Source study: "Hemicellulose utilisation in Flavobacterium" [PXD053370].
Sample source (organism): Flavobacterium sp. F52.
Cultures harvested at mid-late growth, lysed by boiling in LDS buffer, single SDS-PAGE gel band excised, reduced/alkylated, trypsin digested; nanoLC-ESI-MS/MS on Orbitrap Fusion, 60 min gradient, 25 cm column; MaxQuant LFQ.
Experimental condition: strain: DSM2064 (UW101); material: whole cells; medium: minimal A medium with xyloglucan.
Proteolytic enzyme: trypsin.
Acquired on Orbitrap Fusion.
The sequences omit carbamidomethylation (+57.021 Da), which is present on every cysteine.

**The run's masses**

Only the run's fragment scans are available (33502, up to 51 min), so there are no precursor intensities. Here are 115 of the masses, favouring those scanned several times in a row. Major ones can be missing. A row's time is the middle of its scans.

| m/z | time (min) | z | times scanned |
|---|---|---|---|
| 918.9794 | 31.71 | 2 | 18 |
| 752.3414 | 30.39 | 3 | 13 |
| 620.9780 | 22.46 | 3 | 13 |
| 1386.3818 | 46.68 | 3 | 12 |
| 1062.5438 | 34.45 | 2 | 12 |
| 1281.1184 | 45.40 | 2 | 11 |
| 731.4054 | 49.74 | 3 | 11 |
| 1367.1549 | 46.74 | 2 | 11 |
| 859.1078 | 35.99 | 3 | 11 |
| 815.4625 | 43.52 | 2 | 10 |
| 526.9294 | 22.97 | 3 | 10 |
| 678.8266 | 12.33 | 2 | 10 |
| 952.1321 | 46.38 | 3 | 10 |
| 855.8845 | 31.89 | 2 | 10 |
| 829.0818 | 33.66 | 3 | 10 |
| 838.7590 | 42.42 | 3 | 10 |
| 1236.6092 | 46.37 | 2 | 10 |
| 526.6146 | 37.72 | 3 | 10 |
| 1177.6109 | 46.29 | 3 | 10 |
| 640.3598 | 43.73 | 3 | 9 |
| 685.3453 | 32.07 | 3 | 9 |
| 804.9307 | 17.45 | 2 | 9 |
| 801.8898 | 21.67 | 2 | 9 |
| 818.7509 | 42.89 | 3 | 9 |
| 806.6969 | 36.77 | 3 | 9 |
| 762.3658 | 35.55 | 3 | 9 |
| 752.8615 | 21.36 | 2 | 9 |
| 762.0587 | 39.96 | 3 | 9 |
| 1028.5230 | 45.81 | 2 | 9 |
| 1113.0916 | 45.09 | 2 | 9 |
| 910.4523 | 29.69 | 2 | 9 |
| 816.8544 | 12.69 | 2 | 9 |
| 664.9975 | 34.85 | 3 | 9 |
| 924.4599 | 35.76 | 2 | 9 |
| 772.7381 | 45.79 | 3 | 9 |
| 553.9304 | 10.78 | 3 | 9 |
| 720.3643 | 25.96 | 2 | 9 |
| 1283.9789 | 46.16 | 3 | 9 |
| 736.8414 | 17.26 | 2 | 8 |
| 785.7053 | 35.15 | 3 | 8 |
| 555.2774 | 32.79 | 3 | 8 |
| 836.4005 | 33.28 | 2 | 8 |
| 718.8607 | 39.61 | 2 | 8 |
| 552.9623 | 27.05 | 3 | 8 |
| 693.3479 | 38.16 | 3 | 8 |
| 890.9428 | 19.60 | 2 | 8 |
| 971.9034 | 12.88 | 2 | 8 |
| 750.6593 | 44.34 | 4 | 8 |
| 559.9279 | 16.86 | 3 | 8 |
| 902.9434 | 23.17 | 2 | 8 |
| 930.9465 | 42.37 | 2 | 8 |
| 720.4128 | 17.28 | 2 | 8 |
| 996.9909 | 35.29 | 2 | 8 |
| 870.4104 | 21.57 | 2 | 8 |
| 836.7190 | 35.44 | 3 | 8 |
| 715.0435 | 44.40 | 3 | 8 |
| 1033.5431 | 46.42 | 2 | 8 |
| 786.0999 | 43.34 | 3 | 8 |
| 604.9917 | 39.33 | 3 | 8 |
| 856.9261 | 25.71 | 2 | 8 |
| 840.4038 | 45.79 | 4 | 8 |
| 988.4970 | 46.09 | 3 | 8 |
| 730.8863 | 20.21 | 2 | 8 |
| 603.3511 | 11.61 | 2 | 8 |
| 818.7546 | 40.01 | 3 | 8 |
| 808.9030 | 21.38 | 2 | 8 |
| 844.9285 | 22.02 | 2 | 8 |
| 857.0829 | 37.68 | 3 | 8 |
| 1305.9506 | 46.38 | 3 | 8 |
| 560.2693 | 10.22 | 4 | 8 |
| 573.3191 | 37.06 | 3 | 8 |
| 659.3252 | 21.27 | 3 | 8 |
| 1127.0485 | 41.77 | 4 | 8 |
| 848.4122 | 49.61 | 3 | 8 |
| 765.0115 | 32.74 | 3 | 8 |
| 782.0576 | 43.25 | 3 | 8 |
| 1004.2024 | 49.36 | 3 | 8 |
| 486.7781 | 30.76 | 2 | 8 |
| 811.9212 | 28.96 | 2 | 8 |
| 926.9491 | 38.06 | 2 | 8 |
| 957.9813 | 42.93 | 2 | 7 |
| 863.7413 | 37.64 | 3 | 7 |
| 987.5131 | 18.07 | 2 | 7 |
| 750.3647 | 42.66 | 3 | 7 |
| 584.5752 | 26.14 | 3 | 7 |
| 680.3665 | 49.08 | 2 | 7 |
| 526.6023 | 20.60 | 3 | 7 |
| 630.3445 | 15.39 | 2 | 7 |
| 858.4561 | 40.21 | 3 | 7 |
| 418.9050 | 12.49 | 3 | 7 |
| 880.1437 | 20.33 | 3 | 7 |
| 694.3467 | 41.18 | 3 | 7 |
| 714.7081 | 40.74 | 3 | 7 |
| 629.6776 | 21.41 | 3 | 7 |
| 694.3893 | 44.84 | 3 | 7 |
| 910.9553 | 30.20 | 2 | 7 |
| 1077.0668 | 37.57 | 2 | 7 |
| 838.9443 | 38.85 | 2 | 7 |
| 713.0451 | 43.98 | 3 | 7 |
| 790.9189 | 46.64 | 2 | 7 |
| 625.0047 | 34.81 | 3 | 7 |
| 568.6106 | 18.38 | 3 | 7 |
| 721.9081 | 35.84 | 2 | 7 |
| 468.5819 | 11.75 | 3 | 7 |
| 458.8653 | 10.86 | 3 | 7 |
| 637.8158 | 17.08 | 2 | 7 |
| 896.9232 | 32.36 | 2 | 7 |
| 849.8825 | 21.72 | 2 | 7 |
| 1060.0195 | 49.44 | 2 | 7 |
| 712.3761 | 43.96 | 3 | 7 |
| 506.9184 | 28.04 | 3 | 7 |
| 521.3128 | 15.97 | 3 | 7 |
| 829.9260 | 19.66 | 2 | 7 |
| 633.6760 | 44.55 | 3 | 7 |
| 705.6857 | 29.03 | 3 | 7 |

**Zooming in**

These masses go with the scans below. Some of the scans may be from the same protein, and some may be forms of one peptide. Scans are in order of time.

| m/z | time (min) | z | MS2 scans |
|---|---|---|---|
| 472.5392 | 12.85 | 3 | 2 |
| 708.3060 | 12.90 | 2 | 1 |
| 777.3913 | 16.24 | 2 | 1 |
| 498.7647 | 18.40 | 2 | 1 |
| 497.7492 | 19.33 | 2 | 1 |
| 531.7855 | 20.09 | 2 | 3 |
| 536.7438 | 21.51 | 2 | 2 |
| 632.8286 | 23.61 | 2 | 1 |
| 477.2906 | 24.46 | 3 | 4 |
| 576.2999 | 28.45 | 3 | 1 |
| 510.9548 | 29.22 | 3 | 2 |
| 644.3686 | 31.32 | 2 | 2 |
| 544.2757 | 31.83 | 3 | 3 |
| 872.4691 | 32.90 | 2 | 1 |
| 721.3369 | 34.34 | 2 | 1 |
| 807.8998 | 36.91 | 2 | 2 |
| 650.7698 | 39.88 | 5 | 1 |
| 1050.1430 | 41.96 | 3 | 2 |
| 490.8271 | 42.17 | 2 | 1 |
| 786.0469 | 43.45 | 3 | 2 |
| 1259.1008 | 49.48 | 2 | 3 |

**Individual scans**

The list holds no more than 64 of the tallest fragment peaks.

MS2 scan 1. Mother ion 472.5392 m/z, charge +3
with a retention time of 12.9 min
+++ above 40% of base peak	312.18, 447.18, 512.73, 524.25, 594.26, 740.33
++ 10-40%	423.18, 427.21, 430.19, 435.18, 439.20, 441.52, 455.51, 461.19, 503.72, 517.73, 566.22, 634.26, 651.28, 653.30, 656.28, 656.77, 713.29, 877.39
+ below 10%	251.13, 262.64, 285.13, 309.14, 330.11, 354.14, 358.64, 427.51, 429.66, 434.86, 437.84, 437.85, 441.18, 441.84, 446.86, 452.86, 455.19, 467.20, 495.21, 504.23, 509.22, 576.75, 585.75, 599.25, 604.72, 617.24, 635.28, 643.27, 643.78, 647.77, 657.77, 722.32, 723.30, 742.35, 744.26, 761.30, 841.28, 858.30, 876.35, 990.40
Assignments: 312.18 is y(2); 427.21 is y(3); 524.25 is y(4); 262.64 is y(4)^2; 653.30 is y(5); 740.33 is y(6); 877.39 is y(7); 439.20 is y(7)^2; 512.73 is y(8)^2; 594.26 is y(9)^2; 651.28 is y(10)^2; 495.21 is b(8)^2; 635.28 is y(5)-18; 722.32 is y(6)-18; 723.30 is y(6)-17; 430.19 is y(7)-18^2; 503.72 is y(8)-18^2; 585.75 is y(9)-17^2; 354.14 is HSE internal
Ranking:
  NNYFHSEPDHR (0.99)
From: Valine--tRNA ligase (valS, A0ABY0LK56, Flavobacterium anhuiense)

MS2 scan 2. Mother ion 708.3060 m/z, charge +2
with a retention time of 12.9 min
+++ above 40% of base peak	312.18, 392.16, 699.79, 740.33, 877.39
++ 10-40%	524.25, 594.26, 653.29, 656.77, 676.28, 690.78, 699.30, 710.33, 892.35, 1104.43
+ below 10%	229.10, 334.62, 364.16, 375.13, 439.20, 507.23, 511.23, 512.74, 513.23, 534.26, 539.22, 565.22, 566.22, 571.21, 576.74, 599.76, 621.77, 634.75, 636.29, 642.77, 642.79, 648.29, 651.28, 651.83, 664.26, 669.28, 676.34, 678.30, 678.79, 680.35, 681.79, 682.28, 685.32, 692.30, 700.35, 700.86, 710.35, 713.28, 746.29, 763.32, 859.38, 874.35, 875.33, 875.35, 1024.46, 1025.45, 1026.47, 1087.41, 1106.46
Same neutral mass as scan 1, at another charge and at about the same time. Recurring here: scan 1's y(4), y(5), y(6), y(7), y(7)^2, y(8)^2, y(9)^2 and y(10)^2.
Assignments: 312.18 is y(2); 524.25 is y(4); 653.29 is y(5); 740.33 is y(6); 877.39 is y(7); 439.20 is y(7)^2; 1024.46 is y(8); 512.74 is y(8)^2; 594.26 is y(9)^2; 651.28 is y(10)^2; 229.10 is b(2); 392.16 is b(3); 539.22 is b(4); 676.28 is b(5); 763.32 is b(6); 892.35 is b(7); 1104.43 is b(9); 507.23 is y(4)-17; 859.38 is y(7)-18; 642.77 is y(10)-17^2; 375.13 is b(3)-17; 746.29 is b(6)-17; 874.35 is b(7)-18; 875.33 is b(7)-17; 1087.41 is b(9)-17; 364.16 is a(3); 511.23 is a(4); 648.29 is a(5); 699.30 is precursor-18^2; 699.79 is precursor-17^2
Ranking:
  NNYFHSEPDHR (0.99)
From: Valine--tRNA ligase (valS, A0ABY0LK56, Flavobacterium anhuiense)

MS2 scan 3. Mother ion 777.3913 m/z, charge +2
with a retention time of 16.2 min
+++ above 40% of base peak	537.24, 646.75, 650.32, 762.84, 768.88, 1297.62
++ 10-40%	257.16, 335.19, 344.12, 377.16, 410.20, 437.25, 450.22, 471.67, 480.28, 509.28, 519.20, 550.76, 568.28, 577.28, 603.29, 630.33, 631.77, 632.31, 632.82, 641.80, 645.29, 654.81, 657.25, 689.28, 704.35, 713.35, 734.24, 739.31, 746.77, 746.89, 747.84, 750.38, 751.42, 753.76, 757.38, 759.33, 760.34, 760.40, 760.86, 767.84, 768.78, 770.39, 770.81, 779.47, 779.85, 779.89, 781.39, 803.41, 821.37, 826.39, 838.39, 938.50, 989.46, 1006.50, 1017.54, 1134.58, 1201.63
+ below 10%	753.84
Assignments: 335.19 is y(3); 450.22 is y(4); 537.24 is y(5); 650.32 is y(6); 1006.50 is y(9); 1134.58 is y(10); 1297.62 is y(11); 713.35 is y(12)^2; 257.16 is b(2); 1017.54 is b(8); 509.28 is b(8)^2; 704.35 is b(12)^2; 645.29 is b(5)-17; 768.88 is precursor-17^2
Ranking:
  KQYQNIEISDSTK (0.99)

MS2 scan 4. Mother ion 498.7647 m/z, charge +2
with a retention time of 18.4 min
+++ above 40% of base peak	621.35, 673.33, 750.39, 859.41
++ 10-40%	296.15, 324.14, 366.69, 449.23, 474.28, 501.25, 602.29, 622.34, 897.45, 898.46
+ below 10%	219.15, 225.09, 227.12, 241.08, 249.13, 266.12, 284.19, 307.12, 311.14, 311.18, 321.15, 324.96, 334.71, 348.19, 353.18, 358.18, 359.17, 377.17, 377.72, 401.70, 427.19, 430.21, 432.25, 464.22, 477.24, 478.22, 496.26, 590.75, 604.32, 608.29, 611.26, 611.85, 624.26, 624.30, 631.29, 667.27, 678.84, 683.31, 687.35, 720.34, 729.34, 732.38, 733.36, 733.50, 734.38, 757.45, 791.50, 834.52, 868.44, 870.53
Assignments: 474.28 is y(4); 621.35 is y(5); 311.18 is y(5)^2; 750.39 is y(6); 897.45 is y(7); 449.23 is y(7)^2; 604.32 is y(5)-17; 732.38 is y(6)-18; 733.36 is y(6)-17; 366.69 is y(6)-18^2; 358.18 is b(3)-18; 219.15 is a(2); 348.19 is a(3); 898.46 is y(7) M+1
Ranking:
  VFEFGNKR (0.98)
From: ATP-binding cassette, subfamily F, member 3 (SAMN02927916_3842, A0ABY0M4M9, Flavobacterium anhuiense)
Further peaks fit a co-eluting peptide: HWATYYR, 2+, precursor 498.74. Ions: 324.14 is b(2); 501.25 is y(3); 602.29 is y(4); 673.33 is y(5); 859.41 is y(6)

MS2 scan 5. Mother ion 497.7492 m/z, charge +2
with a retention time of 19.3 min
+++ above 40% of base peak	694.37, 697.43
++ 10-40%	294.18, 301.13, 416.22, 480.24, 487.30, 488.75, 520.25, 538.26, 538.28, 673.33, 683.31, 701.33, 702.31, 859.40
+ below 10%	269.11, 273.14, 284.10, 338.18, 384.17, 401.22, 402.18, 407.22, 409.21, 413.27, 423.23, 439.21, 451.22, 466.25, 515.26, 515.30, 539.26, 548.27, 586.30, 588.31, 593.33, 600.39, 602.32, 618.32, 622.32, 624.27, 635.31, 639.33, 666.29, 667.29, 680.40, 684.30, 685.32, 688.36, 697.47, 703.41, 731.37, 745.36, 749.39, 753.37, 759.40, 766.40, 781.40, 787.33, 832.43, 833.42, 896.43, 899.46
Assignments: 294.18 is y(2); 409.21 is y(3); 480.24 is y(4); 593.33 is y(5); 694.37 is y(6); 416.22 is y(7)^2; 301.13 is b(2); 402.18 is b(3); 515.26 is b(4); 586.30 is b(5); 701.33 is b(6); 407.22 is y(7)-18^2; 384.17 is b(3)-18; 683.31 is b(6)-18; 273.14 is a(2); 673.33 is a(6); 488.75 is precursor-18^2
Ranking:
  YHTIADFK (0.90)

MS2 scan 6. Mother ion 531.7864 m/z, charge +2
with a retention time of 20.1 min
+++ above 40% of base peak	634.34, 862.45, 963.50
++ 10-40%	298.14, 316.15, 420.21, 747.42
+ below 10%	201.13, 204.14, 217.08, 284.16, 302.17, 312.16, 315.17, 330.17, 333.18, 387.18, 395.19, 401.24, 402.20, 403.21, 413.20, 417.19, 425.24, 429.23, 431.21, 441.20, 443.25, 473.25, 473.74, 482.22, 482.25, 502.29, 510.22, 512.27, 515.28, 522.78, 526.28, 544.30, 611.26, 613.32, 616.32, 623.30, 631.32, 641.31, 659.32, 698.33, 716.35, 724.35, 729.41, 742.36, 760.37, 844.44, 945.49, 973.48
Assignments: 204.14 is y(2); 333.18 is y(3); 420.21 is y(4); 634.34 is y(6); 747.42 is y(7); 862.45 is y(8); 963.50 is y(9); 482.25 is y(9)^2; 201.13 is b(2); 316.15 is b(3); 429.23 is b(4); 315.17 is y(3)-18; 402.20 is y(4)-18; 515.28 is y(5)-18; 616.32 is y(6)-18; 729.41 is y(7)-18; 844.44 is y(8)-18; 945.49 is y(9)-18; 473.25 is y(9)-18^2; 473.74 is y(9)-17^2; 298.14 is b(3)-18; 512.27 is b(5)-18; 401.24 is a(4); 522.78 is precursor-18^2; 284.16 is TLS-18 internal; 302.17 is TLS internal; 312.16 is TDL-18 internal; 330.17 is TDL internal; 387.18 is LSEG internal; 431.21 is TDLT internal; 443.25 is DLTL internal
Ranking:
  VTDLTLSEGK (0.99)

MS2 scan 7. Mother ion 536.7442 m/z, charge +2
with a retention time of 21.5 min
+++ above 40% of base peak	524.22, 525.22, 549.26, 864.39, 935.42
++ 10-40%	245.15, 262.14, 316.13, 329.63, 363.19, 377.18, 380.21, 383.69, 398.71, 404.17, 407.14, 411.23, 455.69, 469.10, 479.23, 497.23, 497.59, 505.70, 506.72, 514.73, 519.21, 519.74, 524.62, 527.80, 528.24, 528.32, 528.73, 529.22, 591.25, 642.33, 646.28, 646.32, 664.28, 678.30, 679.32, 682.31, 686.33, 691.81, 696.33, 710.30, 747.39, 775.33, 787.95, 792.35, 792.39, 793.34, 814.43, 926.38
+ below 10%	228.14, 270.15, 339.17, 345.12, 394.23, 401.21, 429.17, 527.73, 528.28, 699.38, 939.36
Assignments: 262.14 is y(2); 363.19 is y(3); 549.26 is y(4); 678.30 is y(5); 864.39 is y(6); 935.42 is y(7); 524.22 is b(4); 710.30 is b(5); 926.38 is b(7); 377.18 is b(3)-18; 793.34 is b(6)-18; 682.31 is a(5); 527.73 is precursor-18^2; 528.24 is precursor-17^2
Ranking:
  HAWEWTDK (0.99)
From: Valine--tRNA ligase (valS, A0ABY0LK56, Flavobacterium anhuiense)

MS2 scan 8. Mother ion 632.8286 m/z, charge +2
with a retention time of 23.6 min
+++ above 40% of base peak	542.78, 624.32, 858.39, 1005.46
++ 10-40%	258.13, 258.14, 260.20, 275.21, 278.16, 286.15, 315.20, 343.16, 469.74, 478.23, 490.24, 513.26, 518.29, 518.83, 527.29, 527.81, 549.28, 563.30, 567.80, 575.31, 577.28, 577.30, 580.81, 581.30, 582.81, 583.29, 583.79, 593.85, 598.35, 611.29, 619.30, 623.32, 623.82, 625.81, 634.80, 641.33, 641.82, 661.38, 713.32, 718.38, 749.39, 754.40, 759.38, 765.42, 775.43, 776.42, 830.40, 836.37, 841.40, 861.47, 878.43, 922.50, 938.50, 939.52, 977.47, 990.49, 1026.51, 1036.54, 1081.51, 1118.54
Assignments: 260.20 is y(2); 922.50 is y(7); 518.29 is y(8)^2; 343.16 is b(3); 858.39 is b(7); 1005.46 is b(8); 1118.54 is b(9); 830.40 is a(7); 977.47 is a(8); 623.82 is precursor-18^2; 624.32 is precursor-17^2
Ranking:
  NDLTREEFLK (0.95)
From: Valine--tRNA ligase (valS, A0ABY0LK56, Flavobacterium anhuiense)

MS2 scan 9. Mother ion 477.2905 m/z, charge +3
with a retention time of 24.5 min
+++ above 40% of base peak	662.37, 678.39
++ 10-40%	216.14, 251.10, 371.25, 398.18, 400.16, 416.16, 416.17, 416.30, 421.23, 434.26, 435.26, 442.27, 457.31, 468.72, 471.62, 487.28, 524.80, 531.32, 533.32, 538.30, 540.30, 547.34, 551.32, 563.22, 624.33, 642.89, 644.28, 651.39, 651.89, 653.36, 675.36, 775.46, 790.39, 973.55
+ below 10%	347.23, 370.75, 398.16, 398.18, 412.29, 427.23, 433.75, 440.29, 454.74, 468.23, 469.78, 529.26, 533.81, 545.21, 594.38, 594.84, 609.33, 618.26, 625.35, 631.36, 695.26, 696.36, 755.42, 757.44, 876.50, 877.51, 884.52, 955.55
Assignments: 347.23 is y(3); 434.26 is y(4); 547.34 is y(5); 662.37 is y(6); 775.46 is y(7); 876.50 is y(8); 973.55 is y(9); 487.28 is y(9)^2; 551.32 is y(10)^2; 594.84 is y(11)^2; 651.39 is y(12)^2; 457.31 is b(4); 442.27 is b(8)^2; 757.44 is y(7)-18; 955.55 is y(9)-18; 440.29 is b(4)-17; 433.75 is b(8)-17^2; 533.32 is b(10)-18^2; 533.81 is b(10)-17^2; 471.62 is precursor-17^3; 540.30 is PTIDI internal; 651.89 is y(12)^2 M+1; 877.51 is y(8) M+1
Ranking:
  KISKPTIDISSLK (0.99)

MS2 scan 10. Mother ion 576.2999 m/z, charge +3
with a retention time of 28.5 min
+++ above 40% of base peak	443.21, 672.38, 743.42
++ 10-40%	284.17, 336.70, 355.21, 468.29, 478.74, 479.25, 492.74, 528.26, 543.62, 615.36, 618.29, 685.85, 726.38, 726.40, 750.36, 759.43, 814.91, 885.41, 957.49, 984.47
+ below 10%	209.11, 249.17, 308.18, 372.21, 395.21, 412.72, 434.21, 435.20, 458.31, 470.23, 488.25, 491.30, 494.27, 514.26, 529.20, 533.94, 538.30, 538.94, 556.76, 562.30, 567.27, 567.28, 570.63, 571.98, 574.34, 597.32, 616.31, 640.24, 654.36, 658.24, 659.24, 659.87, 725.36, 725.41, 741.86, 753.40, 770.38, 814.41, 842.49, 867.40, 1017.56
Assignments: 284.17 is y(2); 355.21 is y(3); 468.29 is y(4); 615.36 is y(5); 308.18 is y(5)^2; 672.38 is y(6); 336.70 is y(6)^2; 743.42 is y(7); 372.21 is y(7)^2; 842.49 is y(8); 685.85 is y(12)^2; 750.36 is y(13)^2; 814.41 is y(14)^2; 494.27 is b(4); 770.38 is b(6); 885.41 is b(7); 443.21 is b(7)^2; 984.47 is b(8); 492.74 is b(8)^2; 528.26 is b(9)^2; 556.76 is b(10)^2; 726.40 is y(7)-17; 741.86 is y(13)-17^2; 867.40 is b(7)-18; 570.63 is precursor-17^3; 395.21 is KEH internal; 529.20 is HFED internal
Ranking:
  VKEHFEDVAGFLAHK (0.99)
From: ATP-binding cassette, subfamily F, member 3 (SAMN02927916_3842, A0ABY0M4M9, Flavobacterium anhuiense)

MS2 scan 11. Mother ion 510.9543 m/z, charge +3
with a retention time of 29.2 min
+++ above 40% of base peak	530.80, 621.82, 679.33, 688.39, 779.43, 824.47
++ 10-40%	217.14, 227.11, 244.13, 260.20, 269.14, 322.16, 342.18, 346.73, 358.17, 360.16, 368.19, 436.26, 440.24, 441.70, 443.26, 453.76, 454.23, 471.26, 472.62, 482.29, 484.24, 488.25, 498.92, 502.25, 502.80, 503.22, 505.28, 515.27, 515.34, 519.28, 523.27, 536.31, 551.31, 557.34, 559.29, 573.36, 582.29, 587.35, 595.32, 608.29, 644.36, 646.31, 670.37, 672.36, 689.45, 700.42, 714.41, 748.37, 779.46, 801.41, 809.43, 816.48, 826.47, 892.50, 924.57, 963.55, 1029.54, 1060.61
Assignments: 260.20 is y(2); 573.36 is y(5); 688.39 is y(6); 816.48 is y(7); 963.55 is y(8); 1060.61 is y(9); 530.80 is y(9)^2; 587.35 is y(10)^2; 644.36 is y(11)^2; 472.62 is y(12)^3; 244.13 is b(2); 358.17 is b(3); 471.26 is b(4); 1029.54 is b(9); 515.27 is b(9)^2; 670.37 is y(6)-18; 227.11 is b(2)-17; 454.23 is b(4)-17; 443.26 is a(4); 505.28 is precursor-17^3; 488.25 is PFKD internal
Ranking:
  DKNIPFKDAIELK (0.99)
From: Valine--tRNA ligase (valS, A0ABY0LK56, Flavobacterium anhuiense)

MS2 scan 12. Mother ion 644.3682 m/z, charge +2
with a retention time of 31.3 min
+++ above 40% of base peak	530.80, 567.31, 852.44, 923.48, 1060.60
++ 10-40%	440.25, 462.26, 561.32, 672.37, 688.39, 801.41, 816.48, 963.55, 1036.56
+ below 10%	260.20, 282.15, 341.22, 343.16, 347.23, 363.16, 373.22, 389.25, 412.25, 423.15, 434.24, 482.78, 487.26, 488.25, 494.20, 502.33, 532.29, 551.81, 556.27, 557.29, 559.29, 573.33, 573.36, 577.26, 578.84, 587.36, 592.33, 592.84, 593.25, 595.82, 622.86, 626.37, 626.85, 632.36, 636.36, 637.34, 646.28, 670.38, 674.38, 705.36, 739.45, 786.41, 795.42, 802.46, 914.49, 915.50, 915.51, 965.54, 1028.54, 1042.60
Compared with scan 11, this peptide measures about 243.12 Da lighter. Recurring here: that scan's y(2), y(5), y(6), y(7), y(8), y(9) and y(9)^2. Moved by the same mass: scan 11's b(9) to 786.41 (b(7) here).
Assignments: 260.20 is y(2); 502.33 is y(4); 573.36 is y(5); 688.39 is y(6); 816.48 is y(7); 963.55 is y(8); 1060.60 is y(9); 530.80 is y(9)^2; 786.41 is b(7); 1028.54 is b(9); 670.38 is y(6)-18; 1042.60 is y(9)-18; 578.84 is y(10)-17^2; 373.22 is PFK internal; 559.29 is PFKDA internal; 672.37 is PFKDAI internal
Ranking:
  NIPFKDAIELK (0.99)
From: Valine--tRNA ligase (valS, A0ABY0LK56, Flavobacterium anhuiense)

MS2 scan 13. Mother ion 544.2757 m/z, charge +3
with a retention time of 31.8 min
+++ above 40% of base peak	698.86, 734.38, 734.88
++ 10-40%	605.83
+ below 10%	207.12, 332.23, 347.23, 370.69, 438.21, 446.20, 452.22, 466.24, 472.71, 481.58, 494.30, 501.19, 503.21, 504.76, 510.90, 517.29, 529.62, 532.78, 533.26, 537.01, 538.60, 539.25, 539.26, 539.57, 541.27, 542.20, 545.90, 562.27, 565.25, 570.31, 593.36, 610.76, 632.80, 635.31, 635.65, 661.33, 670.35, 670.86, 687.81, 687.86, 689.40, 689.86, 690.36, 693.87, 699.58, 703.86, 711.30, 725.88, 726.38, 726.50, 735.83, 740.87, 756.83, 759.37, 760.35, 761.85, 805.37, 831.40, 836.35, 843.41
Assignments: 347.23 is y(3); 494.30 is y(4); 593.36 is y(5); 570.31 is y(9)^2; 605.83 is y(10)^2; 670.35 is y(11)^2; 698.86 is y(12)^2; 466.24 is y(12)^3; 734.38 is y(13)^2; 446.20 is b(8)^2; 538.60 is precursor-17^3; 734.88 is y(13)^2 M+1
Ranking:
  YAGEANREFVFSIK (0.99)

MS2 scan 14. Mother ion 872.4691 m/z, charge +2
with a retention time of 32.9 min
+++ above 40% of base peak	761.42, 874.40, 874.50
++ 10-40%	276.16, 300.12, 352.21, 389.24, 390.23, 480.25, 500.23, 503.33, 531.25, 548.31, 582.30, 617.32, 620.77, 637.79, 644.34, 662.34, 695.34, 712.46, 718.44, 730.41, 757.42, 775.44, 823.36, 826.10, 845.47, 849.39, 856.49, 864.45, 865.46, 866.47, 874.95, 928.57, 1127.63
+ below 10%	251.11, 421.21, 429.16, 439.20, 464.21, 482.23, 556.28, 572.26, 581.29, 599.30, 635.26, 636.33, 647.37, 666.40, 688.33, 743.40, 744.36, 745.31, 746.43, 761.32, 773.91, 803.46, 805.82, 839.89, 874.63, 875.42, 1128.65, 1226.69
Assignments: 276.16 is y(2); 389.24 is y(3); 712.46 is y(6); 1127.63 is y(10); 1226.69 is y(11); 757.42 is y(14)^2; 617.32 is b(6); 300.12 is b(3)-18; 500.23 is b(5)-18; 599.30 is b(6)-18
Ranking:
  ETSVTVAETNPILIEK (0.90)

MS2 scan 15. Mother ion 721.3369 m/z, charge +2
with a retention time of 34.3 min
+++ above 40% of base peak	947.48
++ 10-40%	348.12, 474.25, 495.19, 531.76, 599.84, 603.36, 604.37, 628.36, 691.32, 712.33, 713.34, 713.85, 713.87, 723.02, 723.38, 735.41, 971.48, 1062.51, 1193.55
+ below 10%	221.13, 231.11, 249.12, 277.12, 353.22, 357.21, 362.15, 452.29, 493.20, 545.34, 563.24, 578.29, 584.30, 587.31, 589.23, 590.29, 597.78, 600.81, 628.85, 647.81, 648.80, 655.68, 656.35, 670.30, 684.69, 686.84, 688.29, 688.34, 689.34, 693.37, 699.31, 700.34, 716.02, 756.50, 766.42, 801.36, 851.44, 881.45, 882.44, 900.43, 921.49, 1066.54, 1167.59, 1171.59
Assignments: 604.37 is y(6); 735.41 is y(7); 947.48 is y(9); 474.25 is y(9)^2; 1062.51 is y(10); 531.76 is y(10)^2; 1193.55 is y(11); 249.12 is b(2); 495.19 is b(4); 231.11 is b(2)-18; 362.15 is b(3)-18; 221.13 is a(2); 712.33 is precursor-18^2; 348.12 is TMD internal; 589.23 is PDMSAS internal
Ranking:
  FTMDPDMSASVIK (0.99)
From: Valine--tRNA ligase (valS, A0ABY0LK56, Flavobacterium anhuiense)
Further peaks fit a co-eluting peptide: IGVSLPDDGAEIVR, 2+, precursor 720.89. Ions: 357.21 is b(4); 971.48 is y(9); 1167.59 is b(12); 1171.59 is y(11)

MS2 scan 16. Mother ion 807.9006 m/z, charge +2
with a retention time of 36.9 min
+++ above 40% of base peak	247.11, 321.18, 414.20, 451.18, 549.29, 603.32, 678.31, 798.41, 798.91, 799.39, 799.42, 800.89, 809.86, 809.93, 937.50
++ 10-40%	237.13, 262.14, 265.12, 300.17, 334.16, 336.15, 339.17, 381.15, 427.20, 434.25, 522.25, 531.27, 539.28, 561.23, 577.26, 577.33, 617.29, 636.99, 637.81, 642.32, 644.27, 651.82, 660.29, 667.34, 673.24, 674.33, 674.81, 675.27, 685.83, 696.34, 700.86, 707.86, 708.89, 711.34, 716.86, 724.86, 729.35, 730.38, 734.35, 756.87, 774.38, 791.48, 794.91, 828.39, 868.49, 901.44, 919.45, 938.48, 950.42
Assignments: 321.18 is y(3); 434.25 is y(4); 549.29 is y(5); 937.50 is y(8); 265.12 is b(2); 336.15 is b(3); 451.18 is b(4); 678.31 is b(6); 919.45 is b(8); 531.27 is y(5)-18; 667.34 is y(12)-17^2; 247.11 is b(2)-18; 561.23 is b(5)-18; 660.29 is b(6)-18; 901.44 is b(8)-18; 798.91 is precursor-18^2; 799.39 is precursor-17^2; 414.20 is ADQV internal
Ranking:
  YTADQVQIFDLSSK (0.99)

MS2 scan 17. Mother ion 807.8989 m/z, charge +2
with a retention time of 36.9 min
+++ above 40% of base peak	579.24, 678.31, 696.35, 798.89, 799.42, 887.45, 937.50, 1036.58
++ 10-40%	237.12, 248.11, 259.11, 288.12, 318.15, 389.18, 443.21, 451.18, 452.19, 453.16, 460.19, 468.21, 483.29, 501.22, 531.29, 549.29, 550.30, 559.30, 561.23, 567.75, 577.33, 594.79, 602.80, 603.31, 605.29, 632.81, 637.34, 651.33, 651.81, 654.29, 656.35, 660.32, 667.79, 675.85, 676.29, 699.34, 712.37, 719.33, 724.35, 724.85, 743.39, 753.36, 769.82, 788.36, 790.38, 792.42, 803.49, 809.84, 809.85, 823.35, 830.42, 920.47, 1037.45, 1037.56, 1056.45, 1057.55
The same precursor as scan 16 and at about the same time. Shared peaks include scan 16's b(4), b(6), y(5) and y(8).
Assignments: 549.29 is y(5); 696.35 is y(6); 937.50 is y(8); 675.85 is y(12)^2; 451.18 is b(4); 579.24 is b(5); 678.31 is b(6); 792.42 is y(7)-17; 920.47 is y(8)-17; 561.23 is b(5)-18; 788.36 is b(7)-18; 237.12 is a(2); 798.89 is precursor-18^2; 288.12 is TAD internal
Ranking:
  YTADQVQIFDLSSK (0.90)

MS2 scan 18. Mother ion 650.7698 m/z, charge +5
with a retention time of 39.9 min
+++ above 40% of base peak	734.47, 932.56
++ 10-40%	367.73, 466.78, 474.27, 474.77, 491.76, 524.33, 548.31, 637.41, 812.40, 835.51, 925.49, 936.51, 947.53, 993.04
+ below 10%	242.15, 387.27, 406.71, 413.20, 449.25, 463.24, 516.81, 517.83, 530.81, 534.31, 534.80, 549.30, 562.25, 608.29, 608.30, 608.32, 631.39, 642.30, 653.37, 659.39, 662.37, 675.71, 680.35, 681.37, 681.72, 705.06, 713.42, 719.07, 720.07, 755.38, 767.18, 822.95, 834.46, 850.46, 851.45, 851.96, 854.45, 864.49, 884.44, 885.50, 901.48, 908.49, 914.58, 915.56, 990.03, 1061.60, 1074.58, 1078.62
Assignments: 387.27 is y(3); 524.33 is y(4); 637.41 is y(5); 734.47 is y(6); 367.73 is y(6)^2; 835.51 is y(7); 932.56 is y(8); 466.78 is y(8)^2; 548.31 is y(9)^2; 242.15 is b(3); 491.76 is b(9)^2; 681.37 is b(19)^3; 719.07 is b(20)^3; 653.37 is y(11)-17^2; 822.95 is y(14)-17^2; 449.25 is TPIH internal; 631.39 is PVALLH internal; 659.39 is PTPIHL internal
Ranking:
  AVAVFDKHNIPVALLHTTNLYPTPIHLVR (0.90)

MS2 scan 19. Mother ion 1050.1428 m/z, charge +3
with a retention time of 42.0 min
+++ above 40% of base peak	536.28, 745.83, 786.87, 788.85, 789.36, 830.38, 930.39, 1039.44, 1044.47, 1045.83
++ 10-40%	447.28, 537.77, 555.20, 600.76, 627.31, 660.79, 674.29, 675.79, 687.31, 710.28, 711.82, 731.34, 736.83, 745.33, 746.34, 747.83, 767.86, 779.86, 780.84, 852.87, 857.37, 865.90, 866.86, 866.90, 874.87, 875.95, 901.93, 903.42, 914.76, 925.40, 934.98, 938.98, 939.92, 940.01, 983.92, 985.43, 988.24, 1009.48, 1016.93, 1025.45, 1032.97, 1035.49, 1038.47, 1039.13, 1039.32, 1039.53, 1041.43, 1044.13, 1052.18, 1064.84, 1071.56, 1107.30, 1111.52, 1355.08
Assignments: 627.31 is y(5); 1071.56 is y(9); 536.28 is y(9)^2; 786.87 is y(14)^2; 830.38 is y(15)^2; 865.90 is y(16)^2; 600.76 is b(11)^2; 674.29 is b(12)^2; 745.33 is b(14)^2; 788.85 is b(15)^2; 874.87 is b(17)^2; 1039.44 is b(20)^2; 930.39 is b(18)-17^2; 1044.13 is precursor-18^3; 1044.47 is precursor-17^3
Ranking:
  FEDSHGTTPIDFAASN[+0.9840]GQSNPALYDAFFK (0.40)

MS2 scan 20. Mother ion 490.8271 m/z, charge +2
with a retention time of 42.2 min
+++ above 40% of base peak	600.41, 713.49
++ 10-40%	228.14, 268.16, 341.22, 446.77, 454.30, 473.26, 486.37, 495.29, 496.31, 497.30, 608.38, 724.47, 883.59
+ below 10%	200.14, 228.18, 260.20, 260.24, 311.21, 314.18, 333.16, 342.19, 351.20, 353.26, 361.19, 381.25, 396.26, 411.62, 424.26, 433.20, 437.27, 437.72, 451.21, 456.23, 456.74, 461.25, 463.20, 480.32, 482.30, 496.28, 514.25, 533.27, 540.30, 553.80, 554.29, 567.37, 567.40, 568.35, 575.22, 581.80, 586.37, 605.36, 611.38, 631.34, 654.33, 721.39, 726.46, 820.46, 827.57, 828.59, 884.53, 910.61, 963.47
Assignments: 260.20 is y(2); 486.37 is y(4); 600.41 is y(5); 713.49 is y(6); 883.59 is y(8); 268.16 is b(3); 381.25 is b(4); 495.29 is b(5); 608.38 is b(6); 341.22 is IIN internal; 454.30 is IINI internal
Ranking:
  [+26.0157]-AGIINIILK (0.90)

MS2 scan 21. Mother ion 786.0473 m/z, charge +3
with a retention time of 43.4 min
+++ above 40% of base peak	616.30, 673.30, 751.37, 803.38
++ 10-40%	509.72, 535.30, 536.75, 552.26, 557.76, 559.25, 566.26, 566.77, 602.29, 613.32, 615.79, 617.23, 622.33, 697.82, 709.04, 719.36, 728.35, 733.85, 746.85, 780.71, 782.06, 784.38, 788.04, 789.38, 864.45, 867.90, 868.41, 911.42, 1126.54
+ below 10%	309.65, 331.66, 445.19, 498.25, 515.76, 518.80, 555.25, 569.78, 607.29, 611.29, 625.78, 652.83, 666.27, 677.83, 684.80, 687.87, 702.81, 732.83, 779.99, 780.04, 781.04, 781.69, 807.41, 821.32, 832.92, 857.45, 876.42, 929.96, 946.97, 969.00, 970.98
Assignments: 535.30 is y(4); 622.33 is y(5); 751.37 is y(6); 864.45 is y(7); 1126.54 is y(9); 613.32 is y(10)^2; 445.19 is b(8)^2; 509.72 is b(9)^2; 566.26 is b(10)^2; 615.79 is b(11)^2; 673.30 is b(12)^2; 746.85 is b(13)^2; 803.38 is b(14)^2; 867.90 is b(15)^2; 911.42 is b(16)^2; 607.29 is b(11)-17^2; 780.04 is precursor-18^3; 868.41 is b(15)^2 M+1
Ranking:
  SDAKEKDDELVDFLESFNVR (0.90)

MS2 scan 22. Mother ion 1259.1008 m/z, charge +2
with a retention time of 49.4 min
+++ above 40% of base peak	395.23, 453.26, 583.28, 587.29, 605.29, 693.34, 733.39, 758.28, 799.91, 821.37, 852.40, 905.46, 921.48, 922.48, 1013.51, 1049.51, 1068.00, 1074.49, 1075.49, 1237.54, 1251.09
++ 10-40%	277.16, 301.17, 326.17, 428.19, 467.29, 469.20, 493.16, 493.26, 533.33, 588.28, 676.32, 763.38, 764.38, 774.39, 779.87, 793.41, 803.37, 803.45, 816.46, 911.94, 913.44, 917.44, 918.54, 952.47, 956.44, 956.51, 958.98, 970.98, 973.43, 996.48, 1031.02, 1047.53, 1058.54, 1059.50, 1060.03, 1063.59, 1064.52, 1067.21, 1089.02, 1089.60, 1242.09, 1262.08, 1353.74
Assignments: 583.28 is y(5); 973.43 is y(9); 1074.49 is y(10); 1237.54 is y(11); 913.44 is y(16)^2; 1013.51 is y(18)^2; 605.29 is b(5); 952.47 is b(8); 587.29 is b(5)-18; 821.37 is b(7)-18
Ranking:
  ENFTISFINTIYTMTSASSSFR (0.90)

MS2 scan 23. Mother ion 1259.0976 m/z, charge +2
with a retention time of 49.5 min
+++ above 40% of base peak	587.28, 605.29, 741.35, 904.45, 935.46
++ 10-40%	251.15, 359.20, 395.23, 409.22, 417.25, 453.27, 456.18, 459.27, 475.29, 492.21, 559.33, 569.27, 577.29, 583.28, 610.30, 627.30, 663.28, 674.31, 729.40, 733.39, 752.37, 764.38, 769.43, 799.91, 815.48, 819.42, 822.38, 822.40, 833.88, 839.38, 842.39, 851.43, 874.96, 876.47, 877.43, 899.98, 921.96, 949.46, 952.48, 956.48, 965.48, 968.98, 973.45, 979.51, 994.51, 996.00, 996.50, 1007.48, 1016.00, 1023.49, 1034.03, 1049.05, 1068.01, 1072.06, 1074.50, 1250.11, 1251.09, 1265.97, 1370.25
The same precursor as scan 22 and at about the same time. Recurring here: that scan's b(5), b(8), y(5), y(9) and y(10).
Assignments: 409.22 is y(3); 583.28 is y(5); 741.35 is y(7); 842.39 is y(8); 973.45 is y(9); 1074.50 is y(10); 492.21 is b(4); 605.29 is b(5); 839.38 is b(7); 952.48 is b(8); 904.45 is y(16)-18^2; 587.28 is b(5)-18; 674.31 is b(6)-18; 822.38 is b(7)-17; 935.46 is b(8)-17; 1250.11 is precursor-18^2
Ranking:
  ENFTISFINTIYTMTSASSSFR (0.90)

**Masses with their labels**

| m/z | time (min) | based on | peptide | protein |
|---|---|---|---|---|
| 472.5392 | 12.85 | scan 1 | NNYFHSEPDHR | valS |
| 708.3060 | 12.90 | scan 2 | NNYFHSEPDHR | valS |
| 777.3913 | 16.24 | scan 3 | KQYQNIEISDSTK | - |
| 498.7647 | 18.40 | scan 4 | VFEFGNKR | ATP-binding cassette, subfamily F, member 3 (A0ABY0M4M9) |
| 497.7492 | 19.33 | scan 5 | YHTIADFK | - |
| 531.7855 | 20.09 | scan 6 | VTDLTLSEGK | - |
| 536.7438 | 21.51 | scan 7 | HAWEWTDK | valS |
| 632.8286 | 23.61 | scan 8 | NDLTREEFLK | valS |
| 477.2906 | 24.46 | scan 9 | KISKPTIDISSLK | - |
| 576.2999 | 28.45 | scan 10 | VKEHFEDVAGFLAHK | ATP-binding cassette, subfamily F, member 3 (A0ABY0M4M9) |
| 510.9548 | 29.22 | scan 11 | DKNIPFKDAIELK | valS |
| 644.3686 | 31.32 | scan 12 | NIPFKDAIELK | valS |
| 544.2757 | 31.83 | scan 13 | YAGEANREFVFSIK | - |
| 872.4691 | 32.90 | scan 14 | ETSVTVAETNPILIEK | - |
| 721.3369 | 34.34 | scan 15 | FTMDPDMSASVIK | valS |
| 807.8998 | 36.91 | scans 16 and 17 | YTADQVQIFDLSSK | - |
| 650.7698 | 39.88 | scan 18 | AVAVFDKHNIPVALLHTTNLYPTPIHLVR | - |
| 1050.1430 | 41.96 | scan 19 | FEDSHGTTPIDFAASN[+0.9840]GQSNPALYDAFFK (only a guess) | - |
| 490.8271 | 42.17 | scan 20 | [+26.0157]-AGIINIILK | - |
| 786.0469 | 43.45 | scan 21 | SDAKEKDDELVDFLESFNVR | - |
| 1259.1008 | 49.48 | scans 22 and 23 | ENFTISFINTIYTMTSASSSFR | - |

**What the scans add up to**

- Scans 1, 2, 7, 8, 11, 12 and 15: 6 peptides of Valine--tRNA ligase (valS, A0ABY0LK56, Flavobacterium anhuiense). These scans cover residues 23-33, 103-120, 143-155 and 747-759 of its 877 residues.
- Scans 4 and 10: 2 peptides of ATP-binding cassette, subfamily F, member 3 (SAMN02927916_3842, A0ABY0M4M9, Flavobacterium anhuiense). These scans cover residues 512-534 of its 544 residues.